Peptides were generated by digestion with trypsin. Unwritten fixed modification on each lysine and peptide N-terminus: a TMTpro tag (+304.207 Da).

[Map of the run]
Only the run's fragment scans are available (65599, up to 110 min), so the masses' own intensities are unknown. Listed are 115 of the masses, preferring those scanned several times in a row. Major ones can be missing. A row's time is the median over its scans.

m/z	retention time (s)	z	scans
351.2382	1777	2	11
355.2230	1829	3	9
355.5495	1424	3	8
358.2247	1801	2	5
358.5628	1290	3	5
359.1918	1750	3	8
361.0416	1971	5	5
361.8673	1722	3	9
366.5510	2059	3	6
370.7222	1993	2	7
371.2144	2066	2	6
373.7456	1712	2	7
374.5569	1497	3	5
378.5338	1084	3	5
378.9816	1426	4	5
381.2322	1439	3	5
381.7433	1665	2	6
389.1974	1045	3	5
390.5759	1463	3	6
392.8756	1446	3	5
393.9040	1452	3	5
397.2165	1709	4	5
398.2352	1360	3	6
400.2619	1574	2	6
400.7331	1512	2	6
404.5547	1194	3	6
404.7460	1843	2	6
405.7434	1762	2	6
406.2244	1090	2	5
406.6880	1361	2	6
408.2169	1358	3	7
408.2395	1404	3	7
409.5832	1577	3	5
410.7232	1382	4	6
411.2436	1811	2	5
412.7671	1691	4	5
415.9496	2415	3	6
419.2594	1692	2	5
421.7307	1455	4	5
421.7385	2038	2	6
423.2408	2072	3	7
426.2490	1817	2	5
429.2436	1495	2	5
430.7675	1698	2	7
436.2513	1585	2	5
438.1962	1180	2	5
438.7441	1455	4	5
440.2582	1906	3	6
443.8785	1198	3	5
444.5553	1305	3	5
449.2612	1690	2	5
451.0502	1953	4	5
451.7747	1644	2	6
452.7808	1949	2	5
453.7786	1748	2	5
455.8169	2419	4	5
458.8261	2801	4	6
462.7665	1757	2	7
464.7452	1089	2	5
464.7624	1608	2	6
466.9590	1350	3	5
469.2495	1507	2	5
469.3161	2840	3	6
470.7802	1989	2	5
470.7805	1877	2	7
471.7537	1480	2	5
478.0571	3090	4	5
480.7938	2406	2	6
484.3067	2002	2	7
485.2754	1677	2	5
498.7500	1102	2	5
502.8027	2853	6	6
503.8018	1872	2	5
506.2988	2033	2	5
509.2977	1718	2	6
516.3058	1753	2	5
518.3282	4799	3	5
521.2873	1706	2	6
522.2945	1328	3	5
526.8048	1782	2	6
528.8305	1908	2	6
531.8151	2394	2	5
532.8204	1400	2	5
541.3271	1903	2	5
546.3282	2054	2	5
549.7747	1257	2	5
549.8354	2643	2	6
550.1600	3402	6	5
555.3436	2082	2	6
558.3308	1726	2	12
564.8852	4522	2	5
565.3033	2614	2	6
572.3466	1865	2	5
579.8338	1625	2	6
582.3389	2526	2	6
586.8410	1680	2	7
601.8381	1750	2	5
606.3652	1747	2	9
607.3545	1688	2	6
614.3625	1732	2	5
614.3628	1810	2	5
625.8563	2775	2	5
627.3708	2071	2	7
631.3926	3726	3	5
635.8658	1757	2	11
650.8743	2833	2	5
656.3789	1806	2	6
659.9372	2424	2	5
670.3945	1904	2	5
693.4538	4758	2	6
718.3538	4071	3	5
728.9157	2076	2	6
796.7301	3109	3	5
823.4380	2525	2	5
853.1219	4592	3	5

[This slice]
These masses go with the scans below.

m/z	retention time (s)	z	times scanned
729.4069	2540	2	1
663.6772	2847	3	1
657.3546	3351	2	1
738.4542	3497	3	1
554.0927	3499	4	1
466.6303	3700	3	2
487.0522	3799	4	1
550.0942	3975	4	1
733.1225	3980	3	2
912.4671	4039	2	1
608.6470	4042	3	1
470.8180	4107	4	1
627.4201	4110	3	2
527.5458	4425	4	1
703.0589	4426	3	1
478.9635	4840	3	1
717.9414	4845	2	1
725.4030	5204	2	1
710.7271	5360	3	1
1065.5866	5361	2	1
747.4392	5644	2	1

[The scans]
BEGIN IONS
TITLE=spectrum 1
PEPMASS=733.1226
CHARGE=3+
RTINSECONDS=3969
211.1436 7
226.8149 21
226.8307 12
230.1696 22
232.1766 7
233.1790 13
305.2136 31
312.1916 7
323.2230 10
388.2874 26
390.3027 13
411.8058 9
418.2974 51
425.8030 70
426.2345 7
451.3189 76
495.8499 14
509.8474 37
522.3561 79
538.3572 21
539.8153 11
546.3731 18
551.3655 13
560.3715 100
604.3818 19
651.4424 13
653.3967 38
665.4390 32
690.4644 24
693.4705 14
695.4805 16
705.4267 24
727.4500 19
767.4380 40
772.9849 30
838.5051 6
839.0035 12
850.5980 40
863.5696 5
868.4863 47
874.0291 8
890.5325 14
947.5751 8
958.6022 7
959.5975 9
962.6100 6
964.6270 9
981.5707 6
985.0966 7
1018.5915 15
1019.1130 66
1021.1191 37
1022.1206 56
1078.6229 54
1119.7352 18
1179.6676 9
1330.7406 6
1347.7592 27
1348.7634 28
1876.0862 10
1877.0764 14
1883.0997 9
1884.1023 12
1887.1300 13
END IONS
Fragment annotation:
y1+ +K: 451.3189
y2+ +A: 522.3561
y3+ +M: 653.3967
y4+ +N: 767.4380
y5+ +T: 868.4863
y6+ +L: 981.5707
y7+ +P: 1078.6229
y7++: 539.8153
y8+ +T: 1179.6676
y10+ +PA: 1347.7592
y11++ +K: 890.5325
b1+ +L: 418.2974
b2+ +K: 850.5980
b2++: 425.8030
b4++ +PA: 509.8474
b5+ +T: 1119.7352
b5++: 560.3715
b7++ +PL: 665.4390
b9++ +TN: 772.9849
b10++ +M: 838.5051
b11++ +A: 874.0291
y5-NH3++: 426.2345
y10-NH3+: 1330.7406
b5-H2O++: 551.3655
a1+: 390.3027
prec-NH3+++: 727.4500
internal PL: 211.1436
internal TPL: 312.1916
tag ion: 305.2136
b10++ 13C: 839.0035
y10+ 13C: 1348.7634
Rank 1: LKPATPLTNMAK
Confidence: 0.99

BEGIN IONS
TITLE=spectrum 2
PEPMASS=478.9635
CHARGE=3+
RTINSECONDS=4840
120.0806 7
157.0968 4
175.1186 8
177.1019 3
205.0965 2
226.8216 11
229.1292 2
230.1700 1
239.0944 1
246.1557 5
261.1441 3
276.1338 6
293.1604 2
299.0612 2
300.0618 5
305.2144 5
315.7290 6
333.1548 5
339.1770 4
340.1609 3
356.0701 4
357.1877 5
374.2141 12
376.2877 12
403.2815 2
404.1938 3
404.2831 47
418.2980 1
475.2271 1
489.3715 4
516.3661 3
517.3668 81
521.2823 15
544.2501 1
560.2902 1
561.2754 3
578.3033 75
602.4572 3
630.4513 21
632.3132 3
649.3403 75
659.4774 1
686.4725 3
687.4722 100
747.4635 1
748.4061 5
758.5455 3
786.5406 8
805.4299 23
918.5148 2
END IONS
Fragment annotation:
y1+ +R: 175.1186
y2+ +A: 246.1557
y3+ +Q: 374.2141
y4+ +F: 521.2823
y4++: 261.1441
y5+ +G: 578.3033
y6+ +A: 649.3403
y7+ +V: 748.4061
y8+ +G: 805.4299
y9+ +L: 918.5148
b1+ +V: 404.2831
b2+ +L: 517.3668
b3+ +L: 630.4513
b4+ +G: 687.4722
b5+ +V: 786.5406
y2-NH3+: 229.1292
y3-NH3+: 357.1877
y5-NH3+: 561.2754
y6-NH3+: 632.3132
a1+: 376.2877
a2+: 489.3715
a3+: 602.4572
a4+: 659.4774
a5+: 758.5455
internal GV: 157.0968
internal GF-CO: 177.1019
internal GF: 205.0965
internal FQ: 276.1338
internal GFQ: 333.1548
internal AGFQ: 404.1938
immonium F: 120.0806
tag ion: 305.2144
Rank 1: VLLGVAGFQAR
Confidence: 0.99

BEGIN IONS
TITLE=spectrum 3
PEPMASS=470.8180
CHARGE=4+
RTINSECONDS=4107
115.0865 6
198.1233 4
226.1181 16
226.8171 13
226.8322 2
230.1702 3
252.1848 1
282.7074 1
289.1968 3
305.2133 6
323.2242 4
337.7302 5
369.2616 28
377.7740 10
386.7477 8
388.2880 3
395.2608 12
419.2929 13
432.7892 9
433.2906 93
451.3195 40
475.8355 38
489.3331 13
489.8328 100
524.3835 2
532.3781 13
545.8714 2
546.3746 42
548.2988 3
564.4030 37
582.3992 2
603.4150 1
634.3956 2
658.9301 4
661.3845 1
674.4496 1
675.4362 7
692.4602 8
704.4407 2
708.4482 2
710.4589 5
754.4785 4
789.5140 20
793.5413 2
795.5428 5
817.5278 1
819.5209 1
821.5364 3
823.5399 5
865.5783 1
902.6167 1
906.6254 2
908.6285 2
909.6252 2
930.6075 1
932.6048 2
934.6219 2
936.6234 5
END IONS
Fragment annotation:
y1+ +K: 451.3195
y2+ +L: 564.4030
y2++: 282.7074
y3+ +Q: 692.4602
y4+ +P: 789.5140
y4++: 395.2608
b1++ +K: 369.2616
b2+ +Q: 865.5783
b2++: 433.2906
b3++ +L: 489.8328
b4++ +I: 546.3746
b6++ +PQ: 658.9301
y3-H2O+: 674.4496
y3-NH3+: 675.4362
y4-NH3++: 386.7477
internal PQ-CO: 198.1233
internal PQ: 226.1181
tag ion: 305.2133
Rank 1: KQLIPQLK
Confidence: 0.99

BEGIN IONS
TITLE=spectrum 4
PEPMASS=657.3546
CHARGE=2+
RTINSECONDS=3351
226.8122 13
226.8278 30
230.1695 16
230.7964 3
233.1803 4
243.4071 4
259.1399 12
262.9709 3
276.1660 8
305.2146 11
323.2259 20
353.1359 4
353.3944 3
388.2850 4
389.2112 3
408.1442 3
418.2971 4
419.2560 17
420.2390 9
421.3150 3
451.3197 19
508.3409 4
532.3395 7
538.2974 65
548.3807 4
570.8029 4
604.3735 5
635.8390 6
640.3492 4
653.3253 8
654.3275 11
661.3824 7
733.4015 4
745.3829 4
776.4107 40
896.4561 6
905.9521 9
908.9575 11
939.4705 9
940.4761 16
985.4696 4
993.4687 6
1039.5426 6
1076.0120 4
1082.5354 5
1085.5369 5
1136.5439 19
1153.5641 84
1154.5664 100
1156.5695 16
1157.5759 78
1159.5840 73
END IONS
Fragment annotation:
y2+ +TR: 276.1660
y4+ +YV: 538.2974
y5+ +D: 653.3253
b1+ +N: 419.2560
b2+ +I: 532.3395
b3+ +E: 661.3824
b4+ +D: 776.4107
b5+ +Y: 939.4705
y2-NH3+: 259.1399
tag ion: 305.2146
Rank 1: NIEDYVTR
Confidence: 0.98

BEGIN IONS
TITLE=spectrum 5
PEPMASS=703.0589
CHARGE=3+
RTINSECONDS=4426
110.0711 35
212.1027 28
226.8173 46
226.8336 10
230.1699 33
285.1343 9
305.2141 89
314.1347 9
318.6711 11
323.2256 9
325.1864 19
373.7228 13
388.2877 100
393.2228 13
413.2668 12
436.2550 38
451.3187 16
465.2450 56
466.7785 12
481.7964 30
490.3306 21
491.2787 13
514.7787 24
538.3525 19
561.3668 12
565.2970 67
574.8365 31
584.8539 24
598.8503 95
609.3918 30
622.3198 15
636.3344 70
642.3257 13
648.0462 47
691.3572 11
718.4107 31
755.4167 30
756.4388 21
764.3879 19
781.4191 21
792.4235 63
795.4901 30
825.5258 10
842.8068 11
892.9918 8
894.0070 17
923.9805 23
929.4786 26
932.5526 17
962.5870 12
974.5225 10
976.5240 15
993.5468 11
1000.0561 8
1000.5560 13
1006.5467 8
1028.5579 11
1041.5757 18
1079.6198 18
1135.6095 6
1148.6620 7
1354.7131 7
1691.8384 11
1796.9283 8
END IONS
Fragment annotation:
y1+ +K: 451.3187
y2+ +S: 538.3525
y3+ +A: 609.3918
y5+ +SV: 795.4901
y6+ +H: 932.5526
y6++: 466.7785
y7+ +F: 1079.6198
b2+ +AD: 491.2787
b3+ +M: 622.3198
b5+ +VA: 792.4235
b6+ +H: 929.4786
b6++: 465.2450
b7+ +V: 1028.5579
b7++: 514.7787
b10-H2O++: 691.3572
a7+: 1000.5560
immonium H: 110.0711
tag ion: 305.2141
Rank 1: ADMVAHVFHSVASK
Confidence: 0.99

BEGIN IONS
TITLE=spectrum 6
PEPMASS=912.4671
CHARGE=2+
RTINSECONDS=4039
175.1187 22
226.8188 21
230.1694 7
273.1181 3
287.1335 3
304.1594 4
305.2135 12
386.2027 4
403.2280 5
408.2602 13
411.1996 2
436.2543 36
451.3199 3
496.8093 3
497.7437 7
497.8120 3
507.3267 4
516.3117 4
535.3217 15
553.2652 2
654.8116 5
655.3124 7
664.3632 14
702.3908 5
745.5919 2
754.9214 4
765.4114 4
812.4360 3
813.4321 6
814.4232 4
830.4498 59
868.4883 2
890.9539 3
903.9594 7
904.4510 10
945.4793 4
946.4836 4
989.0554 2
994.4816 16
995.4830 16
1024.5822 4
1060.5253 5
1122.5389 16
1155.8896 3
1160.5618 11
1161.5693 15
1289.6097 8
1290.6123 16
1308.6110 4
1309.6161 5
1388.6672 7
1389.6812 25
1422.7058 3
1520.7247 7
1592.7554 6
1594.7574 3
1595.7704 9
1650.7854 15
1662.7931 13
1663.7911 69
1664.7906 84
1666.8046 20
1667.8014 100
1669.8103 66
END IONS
Fragment annotation:
y1+ +R: 175.1187
y2+ +E: 304.1594
y3+ +V: 403.2280
y4+ +I: 516.3117
y5+ +W: 702.3908
y6+ +Q: 830.4498
y7+ +D: 945.4793
y9+ +TN: 1160.5618
y10+ +E: 1289.6097
y11+ +V: 1388.6672
b1+ +M: 436.2543
b2+ +V: 535.3217
b3+ +E: 664.3632
b4+ +T: 765.4114
b6+ +ND: 994.4816
b7+ +Q: 1122.5389
b8+ +W: 1308.6110
y2-NH3+: 287.1335
y3-NH3+: 386.2027
y6-H2O+: 812.4360
b8-H2O+: 1290.6123
a1+: 408.2602
a2+: 507.3267
prec-NH3++: 903.9594
tag ion: 305.2135
y7+ 13C: 946.4836
b6+ 13C: 995.4830
y9+ 13C: 1161.5693
b8+ 13C: 1309.6161
Rank 1: MVETNDQWIVER
Confidence: 0.99

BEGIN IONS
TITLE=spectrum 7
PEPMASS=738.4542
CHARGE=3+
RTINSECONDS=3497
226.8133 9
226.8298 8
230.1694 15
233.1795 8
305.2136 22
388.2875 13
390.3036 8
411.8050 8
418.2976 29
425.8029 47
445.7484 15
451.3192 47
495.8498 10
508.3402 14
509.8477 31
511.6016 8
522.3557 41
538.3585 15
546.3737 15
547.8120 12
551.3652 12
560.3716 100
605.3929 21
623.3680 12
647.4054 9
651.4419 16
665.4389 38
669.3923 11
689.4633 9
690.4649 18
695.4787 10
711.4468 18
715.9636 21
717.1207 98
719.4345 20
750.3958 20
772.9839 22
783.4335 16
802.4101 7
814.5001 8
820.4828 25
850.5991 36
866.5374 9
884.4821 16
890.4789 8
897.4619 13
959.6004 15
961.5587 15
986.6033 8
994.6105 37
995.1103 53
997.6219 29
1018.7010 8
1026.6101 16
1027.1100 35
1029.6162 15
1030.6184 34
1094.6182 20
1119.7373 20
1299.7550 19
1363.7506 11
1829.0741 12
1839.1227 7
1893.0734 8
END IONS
Against scan 1, the neutral mass is about 15.99 Da heavier. Recurring here: scan 1's b2++, b4++, b5+, b5++, b7++, b9++, y1+ and y2+. Moved by the same mass, divided by the ion's charge: that scan's y3+ to 669.3923, y4+ to 783.4335, y5+ to 884.4821, y7+ to 1094.6182, y7++ to 547.8120.
Fragment annotation:
y1+ +K: 451.3192
y2+ +A: 522.3557
y3+ +M(ox): 669.3923
y4+ +N: 783.4335
y5+ +T: 884.4821
y7+ +PL: 1094.6182
y7++: 547.8120
y10+ +PAT: 1363.7506
b1+ +L: 418.2976
b2+ +K: 850.5991
b2++: 425.8029
b4++ +PA: 509.8477
b5+ +T: 1119.7373
b5++: 560.3716
b7++ +PL: 665.4389
b8++ +T: 715.9636
b9++ +N: 772.9839
y3-CH4SO+: 605.3929
y4-CH4SO+: 719.4345
y5-CH4SO+: 820.4828
y7-CH4SO+: 1030.6184
y10-CH4SO+: 1299.7550
b5-H2O++: 551.3652
a1+: 390.3036
prec-CH4SO+++: 717.1207
tag ion: 305.2136
Rank 1: LKPATPLTNM(ox)AK
Confidence: 0.99
Probably co-isolated: VDSSGFQTEPVAADGK (3+, m/z 739.39): y2+ 508.3402, y3+ 623.3680, b5+ 750.3958, b6+ 897.4619, y7+ 961.5587

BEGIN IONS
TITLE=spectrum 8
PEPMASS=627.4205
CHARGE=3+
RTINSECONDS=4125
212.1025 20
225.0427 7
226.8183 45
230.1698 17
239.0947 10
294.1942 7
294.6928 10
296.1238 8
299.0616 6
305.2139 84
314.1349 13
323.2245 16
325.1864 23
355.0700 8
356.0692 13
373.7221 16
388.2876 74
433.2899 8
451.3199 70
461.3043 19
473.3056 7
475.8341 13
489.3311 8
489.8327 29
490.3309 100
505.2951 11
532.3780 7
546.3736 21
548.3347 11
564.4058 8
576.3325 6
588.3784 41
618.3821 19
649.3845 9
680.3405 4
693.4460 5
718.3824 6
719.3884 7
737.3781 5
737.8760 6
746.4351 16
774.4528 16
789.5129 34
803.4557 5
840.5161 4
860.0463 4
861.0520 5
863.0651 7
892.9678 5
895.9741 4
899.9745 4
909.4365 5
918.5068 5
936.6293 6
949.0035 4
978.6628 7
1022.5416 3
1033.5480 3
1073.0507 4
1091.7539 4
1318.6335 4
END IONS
Same neutral mass as scan 3, at another charge and at about the same time. The peaks in common include scan 3's b2++, b3++, b4++, y1+, y2+ and y4+.
Fragment annotation:
y1+ +K: 451.3199
y2+ +L: 564.4058
y4+ +PQ: 789.5129
b2++ +KQ: 433.2899
b3+ +L: 978.6628
b3++: 489.8327
b4+ +I: 1091.7539
b4++: 546.3736
tag ion: 305.2139
Rank 1: KQLIPQLK
Confidence: 0.90

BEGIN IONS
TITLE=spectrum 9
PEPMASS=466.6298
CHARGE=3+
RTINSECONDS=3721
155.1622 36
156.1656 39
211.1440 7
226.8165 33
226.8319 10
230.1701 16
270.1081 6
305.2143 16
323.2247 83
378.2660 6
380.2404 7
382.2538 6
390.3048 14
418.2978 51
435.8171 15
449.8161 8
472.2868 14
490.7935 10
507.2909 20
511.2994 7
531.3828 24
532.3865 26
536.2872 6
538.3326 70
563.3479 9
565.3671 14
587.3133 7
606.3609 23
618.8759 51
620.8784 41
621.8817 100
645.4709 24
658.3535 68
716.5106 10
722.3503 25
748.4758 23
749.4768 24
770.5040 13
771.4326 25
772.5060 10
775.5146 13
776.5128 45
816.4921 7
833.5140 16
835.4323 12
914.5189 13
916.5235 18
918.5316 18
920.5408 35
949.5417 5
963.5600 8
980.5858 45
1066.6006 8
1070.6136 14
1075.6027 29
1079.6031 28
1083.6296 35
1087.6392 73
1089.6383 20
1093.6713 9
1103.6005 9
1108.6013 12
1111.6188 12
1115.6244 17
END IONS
Fragment annotation: no assignments
Rank 1: unassigned

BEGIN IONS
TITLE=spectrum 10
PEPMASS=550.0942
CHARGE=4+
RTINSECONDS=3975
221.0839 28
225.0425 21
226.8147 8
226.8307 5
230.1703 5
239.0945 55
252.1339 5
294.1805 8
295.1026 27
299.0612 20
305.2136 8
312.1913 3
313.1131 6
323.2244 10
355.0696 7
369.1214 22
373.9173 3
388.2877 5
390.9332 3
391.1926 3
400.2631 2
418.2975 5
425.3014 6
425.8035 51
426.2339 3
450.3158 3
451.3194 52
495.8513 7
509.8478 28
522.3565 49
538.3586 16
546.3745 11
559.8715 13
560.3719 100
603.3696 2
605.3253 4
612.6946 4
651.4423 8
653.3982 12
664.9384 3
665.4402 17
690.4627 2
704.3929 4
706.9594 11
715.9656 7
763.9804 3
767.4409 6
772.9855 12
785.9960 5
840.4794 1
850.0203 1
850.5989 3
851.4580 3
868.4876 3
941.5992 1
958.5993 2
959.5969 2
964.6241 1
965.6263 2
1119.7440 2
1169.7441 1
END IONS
Same neutral mass as scan 1, in a different charge state and at about the same time. Recurring here: scan 1's b5++, b7++, b9++, y1+, y2+, y3+, y4+ and y5+.
Fragment annotation:
y1+ +K: 451.3194
y2+ +A: 522.3565
y3+ +M: 653.3982
y4+ +N: 767.4409
y5+ +T: 868.4876
b1+ +L: 418.2975
b2+ +K: 850.5989
b2++: 425.8035
b4++ +PA: 509.8478
b5+ +T: 1119.7440
b5++: 560.3719
b7++ +PL: 665.4402
b8++ +T: 715.9656
b9++ +N: 772.9855
y5-NH3+: 851.4580
y5-NH3++: 426.2339
b8-H2O++: 706.9594
b9-H2O++: 763.9804
internal TPL-H2O: 294.1805
internal TPL: 312.1913
tag ion: 305.2136
Rank 1: LKPATPLTNMAK
Confidence: 0.99

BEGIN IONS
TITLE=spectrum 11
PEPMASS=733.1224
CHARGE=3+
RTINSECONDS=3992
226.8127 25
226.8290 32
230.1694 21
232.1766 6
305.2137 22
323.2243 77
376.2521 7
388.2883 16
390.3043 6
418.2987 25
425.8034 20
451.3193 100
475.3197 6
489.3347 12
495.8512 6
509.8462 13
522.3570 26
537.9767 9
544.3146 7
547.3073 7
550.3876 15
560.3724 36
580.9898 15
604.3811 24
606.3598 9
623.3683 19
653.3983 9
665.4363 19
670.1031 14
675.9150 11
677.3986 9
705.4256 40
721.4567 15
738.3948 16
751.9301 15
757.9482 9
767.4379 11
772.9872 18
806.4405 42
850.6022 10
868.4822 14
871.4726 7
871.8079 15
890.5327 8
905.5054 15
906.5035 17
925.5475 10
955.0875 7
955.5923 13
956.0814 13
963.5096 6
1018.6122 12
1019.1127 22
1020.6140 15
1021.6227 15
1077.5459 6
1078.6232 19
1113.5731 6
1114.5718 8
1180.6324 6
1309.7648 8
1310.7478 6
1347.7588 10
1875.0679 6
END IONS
The same precursor as scan 1 and at about the same time. The peaks in common include scan 1's y1+, y2+, y3+, y4+, y5+, y7+, y10+ and y11++.
Fragment annotation:
y1+ +K: 451.3193
y2+ +A: 522.3570
y3+ +M: 653.3983
y4+ +N: 767.4379
y5+ +T: 868.4822
y7+ +PL: 1078.6232
y10+ +PAT: 1347.7588
y11++ +K: 890.5327
b1+ +L: 418.2987
b2+ +K: 850.6022
b2++: 425.8034
b4++ +PA: 509.8462
b5++ +T: 560.3724
b7++ +PL: 665.4363
b9++ +TN: 772.9872
a1+: 390.3043
tag ion: 305.2137
Rank 1: LKPATPLTNMAK
Confidence: 0.99

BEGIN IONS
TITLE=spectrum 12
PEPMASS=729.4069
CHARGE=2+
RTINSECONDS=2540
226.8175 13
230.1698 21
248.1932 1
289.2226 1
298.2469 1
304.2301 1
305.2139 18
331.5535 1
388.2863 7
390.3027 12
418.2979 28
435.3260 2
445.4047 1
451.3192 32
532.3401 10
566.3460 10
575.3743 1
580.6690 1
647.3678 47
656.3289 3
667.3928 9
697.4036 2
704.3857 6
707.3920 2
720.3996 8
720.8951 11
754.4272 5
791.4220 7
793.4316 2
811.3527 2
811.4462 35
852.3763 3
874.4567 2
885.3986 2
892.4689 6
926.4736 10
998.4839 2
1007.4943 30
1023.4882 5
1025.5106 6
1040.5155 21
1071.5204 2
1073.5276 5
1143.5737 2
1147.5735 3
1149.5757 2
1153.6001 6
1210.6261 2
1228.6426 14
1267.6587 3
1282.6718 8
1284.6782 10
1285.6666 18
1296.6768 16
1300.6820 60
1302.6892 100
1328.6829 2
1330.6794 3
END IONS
Fragment annotation:
y1+ +K: 451.3192
y2+ +D: 566.3460
y3+ +T: 667.3928
y4+ +S: 754.4272
y5+ +G: 811.4462
y6+ +D: 926.4736
y7+ +N: 1040.5155
b1+ +L: 418.2979
b2+ +N: 532.3401
b3+ +D: 647.3678
b4+ +G: 704.3857
b5+ +S: 791.4220
b6+ +T: 892.4689
b7+ +D: 1007.4943
y5-H2O+: 793.4316
y7-NH3+: 1023.4882
b6-H2O+: 874.4567
a1+: 390.3027
prec-H2O++: 720.3996
prec-NH3++: 720.8951
tag ion: 305.2139
Rank 1: LNDGSTDK
Confidence: 0.99

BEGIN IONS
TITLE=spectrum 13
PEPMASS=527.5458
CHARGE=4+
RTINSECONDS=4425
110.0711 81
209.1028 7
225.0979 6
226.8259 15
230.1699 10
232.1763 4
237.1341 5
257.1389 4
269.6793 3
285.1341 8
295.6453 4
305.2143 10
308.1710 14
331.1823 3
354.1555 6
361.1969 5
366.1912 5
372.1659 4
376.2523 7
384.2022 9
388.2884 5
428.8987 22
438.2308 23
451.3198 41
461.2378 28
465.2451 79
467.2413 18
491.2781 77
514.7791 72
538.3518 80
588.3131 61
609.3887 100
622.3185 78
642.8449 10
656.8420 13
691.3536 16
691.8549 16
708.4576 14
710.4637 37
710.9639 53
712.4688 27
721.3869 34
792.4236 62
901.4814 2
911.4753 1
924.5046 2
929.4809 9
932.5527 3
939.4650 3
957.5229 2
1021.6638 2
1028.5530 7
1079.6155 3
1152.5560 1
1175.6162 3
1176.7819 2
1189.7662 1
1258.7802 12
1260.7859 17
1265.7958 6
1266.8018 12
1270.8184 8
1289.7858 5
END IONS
The same neutral mass as scan 5, in a different charge state and at about the same time. Recurring here: that scan's b6++, b7+, b7++, y1+, y2+, y3+, y6+ and y7+.
Fragment annotation:
y1+ +K: 451.3198
y2+ +S: 538.3518
y2++: 269.6793
y3+ +A: 609.3887
y4+ +V: 708.4576
y6+ +HS: 932.5527
y7+ +F: 1079.6155
b1+ +A: 376.2523
b2+ +D: 491.2781
b3+ +M: 622.3185
b4+ +V: 721.3869
b5+ +A: 792.4236
b6+ +H: 929.4809
b6++: 465.2451
b7+ +V: 1028.5530
b7++: 514.7791
b8+ +F: 1175.6162
b8++: 588.3131
b9++ +H: 656.8420
b9+++: 438.2308
b10+++ +S: 467.2413
b6-H2O+: 911.4753
b10-H2O++: 691.3536
a6+: 901.4814
internal AH: 209.1028
internal HS: 225.0979
internal HV: 237.1341
internal FH-CO: 257.1389
internal FH: 285.1341
internal VAH: 308.1710
internal FHS-H2O: 354.1555
internal FHS: 372.1659
internal HVF: 384.2022
immonium H: 110.0711
tag ion: 305.2143
b10-H2O++ 13C: 691.8549
Rank 1: ADMVAHVFHSVASK
Confidence: 0.99

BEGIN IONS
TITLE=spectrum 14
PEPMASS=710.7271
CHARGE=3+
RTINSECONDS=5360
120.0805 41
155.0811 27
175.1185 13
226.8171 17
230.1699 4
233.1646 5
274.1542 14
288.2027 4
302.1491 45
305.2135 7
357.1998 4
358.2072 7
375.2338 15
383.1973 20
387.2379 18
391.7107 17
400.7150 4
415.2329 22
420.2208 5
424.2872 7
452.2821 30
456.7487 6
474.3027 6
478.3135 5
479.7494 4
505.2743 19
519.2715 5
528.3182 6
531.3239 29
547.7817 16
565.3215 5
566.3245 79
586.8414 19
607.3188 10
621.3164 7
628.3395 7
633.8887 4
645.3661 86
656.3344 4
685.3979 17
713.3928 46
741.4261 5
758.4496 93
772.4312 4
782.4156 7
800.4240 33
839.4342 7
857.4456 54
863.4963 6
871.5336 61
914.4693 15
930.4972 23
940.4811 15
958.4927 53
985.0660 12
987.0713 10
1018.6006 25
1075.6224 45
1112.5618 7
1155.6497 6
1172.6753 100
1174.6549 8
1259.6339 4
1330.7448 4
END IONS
Fragment annotation:
y1+ +R: 175.1185
y2+ +L: 288.2027
y3+ +S: 375.2338
y4+ +V: 474.3027
y5+ +G: 531.3239
y6+ +N: 645.3661
y7+ +I: 758.4496
y8+ +L: 871.5336
y9+ +F: 1018.6006
y10+ +G: 1075.6224
y11+ +P: 1172.6753
y11++: 586.8414
y13+ +GT: 1330.7448
b1+ +F: 452.2821
b2+ +N: 566.3245
b3+ +F: 713.3928
b4+ +S: 800.4240
b5+ +G: 857.4456
b6+ +T: 958.4927
b8+ +PG: 1112.5618
b9+ +F: 1259.6339
y3-NH3+: 358.2072
y6-NH3+: 628.3395
y7-NH3+: 741.4261
y11-NH3+: 1155.6497
b4-H2O+: 782.4156
b5-H2O+: 839.4342
b6-H2O+: 940.4811
a1+: 424.2872
a3+: 685.3979
a4+: 772.4312
a6+: 930.4972
internal PG: 155.0811
internal PGF: 302.1491
internal PGFL: 415.2329
internal PGFLI: 528.3182
immonium F: 120.0805
tag ion: 305.2135
Rank 1: FNFSGTPGFLINGVSLR
Confidence: 0.99

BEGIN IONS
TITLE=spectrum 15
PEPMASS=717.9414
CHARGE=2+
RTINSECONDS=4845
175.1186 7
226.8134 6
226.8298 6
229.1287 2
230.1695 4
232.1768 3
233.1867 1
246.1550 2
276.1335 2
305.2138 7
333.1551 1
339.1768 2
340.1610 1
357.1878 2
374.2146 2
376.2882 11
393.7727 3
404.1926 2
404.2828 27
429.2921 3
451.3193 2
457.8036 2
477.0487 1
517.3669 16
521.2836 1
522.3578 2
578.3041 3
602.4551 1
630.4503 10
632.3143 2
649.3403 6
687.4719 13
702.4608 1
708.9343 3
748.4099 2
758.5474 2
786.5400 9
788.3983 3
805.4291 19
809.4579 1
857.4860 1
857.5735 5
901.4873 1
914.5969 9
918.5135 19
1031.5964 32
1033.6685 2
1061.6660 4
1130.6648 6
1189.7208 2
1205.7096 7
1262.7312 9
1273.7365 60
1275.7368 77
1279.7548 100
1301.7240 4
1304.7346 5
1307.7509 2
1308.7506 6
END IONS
Same neutral mass as scan 2, in a different charge state and at about the same time. Recurring here: scan 2's y2+, y3+, y4+, y5+, y6+, y7+, y8+ and y9+.
Fragment annotation:
y1+ +R: 175.1186
y2+ +A: 246.1550
y3+ +Q: 374.2146
y4+ +F: 521.2836
y5+ +G: 578.3041
y6+ +A: 649.3403
y7+ +V: 748.4099
y8+ +G: 805.4291
y9+ +L: 918.5135
y10+ +L: 1031.5964
b1+ +V: 404.2828
b2+ +L: 517.3669
b3+ +L: 630.4503
b4+ +G: 687.4719
b5+ +V: 786.5400
b6+ +A: 857.5735
b7+ +G: 914.5969
b8+ +F: 1061.6660
b9+ +Q: 1189.7208
y2-NH3+: 229.1287
y3-NH3+: 357.1878
y6-NH3+: 632.3143
y8-NH3+: 788.3983
y9-NH3+: 901.4873
a1+: 376.2882
a3+: 602.4551
a5+: 758.5474
a8+: 1033.6685
prec-H2O++: 708.9343
internal AGF: 276.1335
internal GFQ: 333.1551
internal AGFQ: 404.1926
tag ion: 305.2138
Rank 1: VLLGVAGFQAR
Confidence: 0.99

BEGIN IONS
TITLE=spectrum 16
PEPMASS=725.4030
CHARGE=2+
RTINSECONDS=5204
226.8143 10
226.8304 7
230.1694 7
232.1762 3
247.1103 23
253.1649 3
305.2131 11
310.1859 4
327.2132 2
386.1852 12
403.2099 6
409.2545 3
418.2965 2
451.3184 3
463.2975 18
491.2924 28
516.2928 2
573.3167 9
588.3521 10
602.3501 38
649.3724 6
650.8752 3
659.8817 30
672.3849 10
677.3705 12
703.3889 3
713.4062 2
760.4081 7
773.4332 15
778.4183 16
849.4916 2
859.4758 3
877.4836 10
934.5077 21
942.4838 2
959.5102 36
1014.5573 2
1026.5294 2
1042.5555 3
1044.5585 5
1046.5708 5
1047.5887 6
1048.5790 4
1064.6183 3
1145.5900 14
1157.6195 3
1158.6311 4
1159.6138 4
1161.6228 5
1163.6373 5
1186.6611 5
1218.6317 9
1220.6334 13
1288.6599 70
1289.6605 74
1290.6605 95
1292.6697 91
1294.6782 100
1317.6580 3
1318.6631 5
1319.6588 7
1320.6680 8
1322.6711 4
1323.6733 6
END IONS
Fragment annotation:
y2+ +PM: 247.1103
y3+ +R: 403.2099
y4+ +I: 516.2928
y5+ +G: 573.3167
y6+ +V: 672.3849
y7+ +T: 773.4332
y8+ +W: 959.5102
b1+ +W: 491.2924
b2+ +W: 677.3705
b3+ +T: 778.4183
b4+ +V: 877.4836
b5+ +G: 934.5077
b6+ +I: 1047.5887
b7++ +R: 602.3501
b8++ +P: 650.8752
y3-NH3+: 386.1852
y8-NH3+: 942.4838
b3-H2O+: 760.4081
b4-H2O+: 859.4758
b7-NH3+: 1186.6611
a1+: 463.2975
a2+: 649.3724
a4+: 849.4916
internal GIR: 327.2132
tag ion: 305.2131
Rank 1: WWTVGIRPM
Confidence: 0.99

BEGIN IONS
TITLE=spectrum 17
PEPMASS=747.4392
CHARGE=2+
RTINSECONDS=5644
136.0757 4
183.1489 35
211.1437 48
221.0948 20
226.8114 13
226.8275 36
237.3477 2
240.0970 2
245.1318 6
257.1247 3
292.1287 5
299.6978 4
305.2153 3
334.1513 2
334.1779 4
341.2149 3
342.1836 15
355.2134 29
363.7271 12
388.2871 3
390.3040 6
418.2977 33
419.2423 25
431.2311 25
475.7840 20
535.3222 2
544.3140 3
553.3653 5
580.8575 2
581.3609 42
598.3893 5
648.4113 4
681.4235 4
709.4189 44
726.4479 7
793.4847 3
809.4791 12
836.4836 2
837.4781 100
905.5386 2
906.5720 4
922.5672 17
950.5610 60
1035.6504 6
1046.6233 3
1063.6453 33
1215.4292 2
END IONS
Fragment annotation:
y2+ +MA: 221.0948
y3+ +L: 334.1779
y4+ +P: 431.2311
y5+ +L: 544.3140
b1+ +L: 418.2977
b2+ +Y: 581.3609
b3+ +Q: 709.4189
b4+ +Q: 837.4781
b5+ +L: 950.5610
b6+ +L: 1063.6453
b6-NH3+: 1046.6233
a1+: 390.3040
a2+: 553.3653
a3+: 681.4235
a4+: 809.4791
a5+: 922.5672
a6+: 1035.6504
internal LP-CO: 183.1489
internal LP: 211.1437
internal LM: 245.1318
internal QQ: 257.1247
internal YQ: 292.1287
internal PLM: 342.1836
immonium Y: 136.0757
tag ion: 305.2153
Rank 1: LYQQLLPLMA
Confidence: 0.99

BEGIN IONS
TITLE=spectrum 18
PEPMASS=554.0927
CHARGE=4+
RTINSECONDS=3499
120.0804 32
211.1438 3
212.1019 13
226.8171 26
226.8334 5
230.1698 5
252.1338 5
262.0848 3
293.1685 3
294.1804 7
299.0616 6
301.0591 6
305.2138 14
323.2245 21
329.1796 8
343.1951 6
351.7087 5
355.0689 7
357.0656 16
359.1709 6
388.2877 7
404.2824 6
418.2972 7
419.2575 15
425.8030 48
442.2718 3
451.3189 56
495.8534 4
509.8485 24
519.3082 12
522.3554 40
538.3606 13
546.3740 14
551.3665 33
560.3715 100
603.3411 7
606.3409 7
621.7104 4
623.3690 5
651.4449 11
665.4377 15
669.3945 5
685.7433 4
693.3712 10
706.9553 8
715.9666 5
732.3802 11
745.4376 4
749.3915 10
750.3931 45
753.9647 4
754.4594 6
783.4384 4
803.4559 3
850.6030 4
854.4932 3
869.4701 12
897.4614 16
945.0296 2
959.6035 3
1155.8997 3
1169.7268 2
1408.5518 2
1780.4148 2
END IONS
The same neutral mass as scan 7, at another charge and at about the same time. Recurring here: scan 7's b4++, b5++, b7++, b8++, y1+, y2+, y3+ and y4+.
Fragment annotation:
y1+ +K: 451.3189
y2+ +A: 522.3554
y3+ +M(ox): 669.3945
y4+ +N: 783.4384
b1+ +L: 418.2972
b2+ +K: 850.6030
b2++: 425.8030
b4++ +PA: 509.8485
b5++ +T: 560.3715
b7++ +PL: 665.4377
b8++ +T: 715.9666
b5-H2O++: 551.3665
b8-H2O++: 706.9553
internal PL: 211.1438
internal NM(ox): 262.0848
internal LTN: 329.1796
tag ion: 305.2138
Rank 1: LKPATPLTNM(ox)AK
Confidence: 0.99

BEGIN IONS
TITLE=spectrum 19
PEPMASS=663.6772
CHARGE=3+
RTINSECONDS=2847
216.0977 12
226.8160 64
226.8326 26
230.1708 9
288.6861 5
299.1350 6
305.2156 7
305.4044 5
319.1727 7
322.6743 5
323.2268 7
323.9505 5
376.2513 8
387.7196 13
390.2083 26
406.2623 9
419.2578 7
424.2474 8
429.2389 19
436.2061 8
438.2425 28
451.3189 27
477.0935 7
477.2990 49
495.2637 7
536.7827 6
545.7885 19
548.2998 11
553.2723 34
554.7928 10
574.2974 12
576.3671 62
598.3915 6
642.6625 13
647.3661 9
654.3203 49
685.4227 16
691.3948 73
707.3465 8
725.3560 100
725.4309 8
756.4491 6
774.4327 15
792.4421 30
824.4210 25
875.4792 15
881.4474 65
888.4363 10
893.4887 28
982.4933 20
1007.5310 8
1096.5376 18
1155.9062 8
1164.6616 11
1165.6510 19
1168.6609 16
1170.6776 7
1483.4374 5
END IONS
Fragment annotation:
y3+ +SGR: 319.1727
y4+ +A: 390.2083
y5+ +Y: 553.2723
y6+ +T: 654.3203
y7+ +A: 725.3560
y8+ +V: 824.4210
y9+ +G: 881.4474
y10+ +T: 982.4933
y11+ +N: 1096.5376
b1+ +T: 406.2623
b2+ +A: 477.2990
b3+ +V: 576.3671
b4+ +D: 691.3948
b5+ +T: 792.4421
b6+ +T: 893.4887
b7+ +N: 1007.5310
b5-H2O+: 774.4327
b6-H2O+: 875.4792
internal TN: 216.0977
tag ion: 305.2156
Rank 1: TAVDTTNTGVATYASGR
Confidence: 0.99

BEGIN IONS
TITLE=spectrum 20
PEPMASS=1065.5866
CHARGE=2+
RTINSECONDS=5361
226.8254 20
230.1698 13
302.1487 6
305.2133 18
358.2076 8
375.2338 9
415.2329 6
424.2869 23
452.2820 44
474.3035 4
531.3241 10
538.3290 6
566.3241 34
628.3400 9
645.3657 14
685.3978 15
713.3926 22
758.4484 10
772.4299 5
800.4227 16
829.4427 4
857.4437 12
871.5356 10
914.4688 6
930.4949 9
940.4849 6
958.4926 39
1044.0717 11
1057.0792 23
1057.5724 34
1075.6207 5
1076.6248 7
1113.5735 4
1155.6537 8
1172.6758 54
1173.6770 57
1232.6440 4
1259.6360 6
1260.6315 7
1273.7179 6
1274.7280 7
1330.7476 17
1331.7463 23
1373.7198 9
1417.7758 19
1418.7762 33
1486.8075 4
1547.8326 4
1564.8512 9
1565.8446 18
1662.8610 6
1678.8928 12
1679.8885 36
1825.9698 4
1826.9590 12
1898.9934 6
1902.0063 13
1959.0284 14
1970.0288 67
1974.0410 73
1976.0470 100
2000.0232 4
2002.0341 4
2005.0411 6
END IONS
Same neutral mass as scan 14, in a different charge state and at about the same time. Recurring here: scan 14's y4+, y5+, y6+, y7+, y8+, y10+, y11+ and y13+.
Fragment annotation:
y3+ +SLR: 375.2338
y4+ +V: 474.3035
y5+ +G: 531.3241
y6+ +N: 645.3657
y7+ +I: 758.4484
y8+ +L: 871.5356
y10+ +GF: 1075.6207
y11+ +P: 1172.6758
y12+ +T: 1273.7179
y13+ +G: 1330.7476
y14+ +S: 1417.7758
y15+ +F: 1564.8512
y16+ +N: 1678.8928
b1+ +F: 452.2820
b2+ +N: 566.3241
b3+ +F: 713.3926
b4+ +S: 800.4227
b5+ +G: 857.4437
b6+ +T: 958.4926
b9+ +PGF: 1259.6360
y3-NH3+: 358.2076
y6-NH3+: 628.3400
y11-NH3+: 1155.6537
b6-H2O+: 940.4849
a1+: 424.2869
a2+: 538.3290
a3+: 685.3978
a4+: 772.4299
a6+: 930.4949
prec-NH3++: 1057.0792
internal PGF: 302.1487
internal PGFL: 415.2329
tag ion: 305.2133
prec-NH3++ 13C: 1057.5724
y10+ 13C: 1076.6248
y11+ 13C: 1173.6770
b9+ 13C: 1260.6315
y12+ 13C: 1274.7280
y13+ 13C: 1331.7463
y14+ 13C: 1418.7762
y15+ 13C: 1565.8446
Rank 1: FNFSGTPGFLINGVSLR
Confidence: 0.99

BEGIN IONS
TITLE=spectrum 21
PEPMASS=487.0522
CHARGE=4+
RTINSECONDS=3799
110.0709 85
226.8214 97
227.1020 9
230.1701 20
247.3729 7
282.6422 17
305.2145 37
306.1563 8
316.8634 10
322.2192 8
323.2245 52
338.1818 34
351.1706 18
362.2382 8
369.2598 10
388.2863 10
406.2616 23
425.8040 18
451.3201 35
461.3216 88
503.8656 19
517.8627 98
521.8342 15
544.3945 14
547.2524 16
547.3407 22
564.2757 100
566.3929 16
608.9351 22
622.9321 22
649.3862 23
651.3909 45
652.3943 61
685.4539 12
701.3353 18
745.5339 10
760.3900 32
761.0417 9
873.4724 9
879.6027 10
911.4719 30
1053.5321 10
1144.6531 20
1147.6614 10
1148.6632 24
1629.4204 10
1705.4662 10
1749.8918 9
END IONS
Fragment annotation:
y2+ +YR: 338.1818
y4+ +PE: 564.2757
y4++: 282.6422
y5+ +H: 701.3353
y5++: 351.1706
y7+ +PL: 911.4719
b1++ +K: 369.2598
b2++ +L: 425.8040
b3++ +A: 461.3216
b4++ +L: 517.8627
b5++ +P: 566.3929
b6++ +L: 622.9321
y4-NH3+: 547.2524
internal PE: 227.1020
immonium H: 110.0709
tag ion: 305.2145
Rank 1: KLALPLHPEYR
Confidence: 0.99

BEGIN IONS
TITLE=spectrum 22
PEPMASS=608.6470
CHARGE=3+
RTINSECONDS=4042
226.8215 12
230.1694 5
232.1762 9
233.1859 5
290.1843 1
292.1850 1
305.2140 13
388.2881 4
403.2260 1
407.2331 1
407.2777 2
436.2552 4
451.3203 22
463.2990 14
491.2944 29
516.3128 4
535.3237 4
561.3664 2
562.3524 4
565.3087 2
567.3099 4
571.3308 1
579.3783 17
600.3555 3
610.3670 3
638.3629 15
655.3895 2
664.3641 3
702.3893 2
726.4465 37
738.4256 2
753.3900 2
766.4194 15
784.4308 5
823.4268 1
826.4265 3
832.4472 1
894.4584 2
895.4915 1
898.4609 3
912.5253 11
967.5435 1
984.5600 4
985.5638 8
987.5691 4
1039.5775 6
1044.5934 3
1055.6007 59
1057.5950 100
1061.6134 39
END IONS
The same neutral mass as scan 6, in a different charge state and at about the same time. Recurring here: scan 6's b1+, b2+, b3+, y3+, y4+ and y5+.
Fragment annotation:
y3+ +VER: 403.2260
y4+ +I: 516.3128
y5+ +W: 702.3893
b1+ +M: 436.2552
b2+ +V: 535.3237
b3+ +E: 664.3641
tag ion: 305.2140
Rank 1: MVETNDQWIVER
Confidence: 0.90

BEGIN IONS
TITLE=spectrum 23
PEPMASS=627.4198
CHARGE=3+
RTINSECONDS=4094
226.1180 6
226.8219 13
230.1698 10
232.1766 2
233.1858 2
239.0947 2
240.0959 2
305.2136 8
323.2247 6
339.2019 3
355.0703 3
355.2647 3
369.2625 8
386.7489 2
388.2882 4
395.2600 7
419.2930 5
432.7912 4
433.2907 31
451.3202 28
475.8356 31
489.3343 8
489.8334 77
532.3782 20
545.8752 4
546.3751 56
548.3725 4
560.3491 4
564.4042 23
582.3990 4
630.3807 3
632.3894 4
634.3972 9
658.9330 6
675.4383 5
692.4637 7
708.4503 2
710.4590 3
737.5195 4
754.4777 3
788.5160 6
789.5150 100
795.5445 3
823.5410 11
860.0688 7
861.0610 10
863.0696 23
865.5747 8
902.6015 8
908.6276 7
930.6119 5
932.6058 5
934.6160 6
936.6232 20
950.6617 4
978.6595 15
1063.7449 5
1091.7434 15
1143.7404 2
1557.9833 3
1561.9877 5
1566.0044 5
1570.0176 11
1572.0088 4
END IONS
Same precursor as scan 8. The peaks in common include that scan's b2++, b3+, b3++, b4+, b4++, y1+, y2+ and y4+.
Fragment annotation:
y1+ +K: 451.3202
y2+ +L: 564.4042
y3+ +Q: 692.4637
y4+ +P: 789.5150
y4++: 395.2600
y5+ +I: 902.6015
y7+ +QL: 1143.7404
b1+ +K: 737.5195
b1++: 369.2625
b2+ +Q: 865.5747
b2++: 433.2907
b3+ +L: 978.6595
b3++: 489.8334
b4+ +I: 1091.7434
b4++: 546.3751
b6++ +PQ: 658.9330
y3-NH3+: 675.4383
y4-NH3++: 386.7489
a3+: 950.6617
a4+: 1063.7449
internal PQ: 226.1180
internal IPQ: 339.2019
tag ion: 305.2136
Rank 1: KQLIPQLK
Confidence: 0.99

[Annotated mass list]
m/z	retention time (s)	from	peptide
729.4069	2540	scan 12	LNDGSTDK
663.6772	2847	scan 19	TAVDTTNTGVATYASGR
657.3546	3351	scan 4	NIEDYVTR
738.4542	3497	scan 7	LKPATPLTNM(ox)AK
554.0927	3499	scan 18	LKPATPLTNM(ox)AK
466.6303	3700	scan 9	unknown
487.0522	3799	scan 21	KLALPLHPEYR
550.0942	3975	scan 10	LKPATPLTNMAK
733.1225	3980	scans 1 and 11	LKPATPLTNMAK
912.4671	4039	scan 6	MVETNDQWIVER
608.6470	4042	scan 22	MVETNDQWIVER
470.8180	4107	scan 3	KQLIPQLK
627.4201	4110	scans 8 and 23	KQLIPQLK
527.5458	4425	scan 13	ADMVAHVFHSVASK
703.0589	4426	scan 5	ADMVAHVFHSVASK
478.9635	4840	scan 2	VLLGVAGFQAR
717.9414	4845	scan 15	VLLGVAGFQAR
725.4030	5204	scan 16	WWTVGIRPM
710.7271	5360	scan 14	FNFSGTPGFLINGVSLR
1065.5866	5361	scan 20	FNFSGTPGFLINGVSLR
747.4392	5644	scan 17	LYQQLLPLMA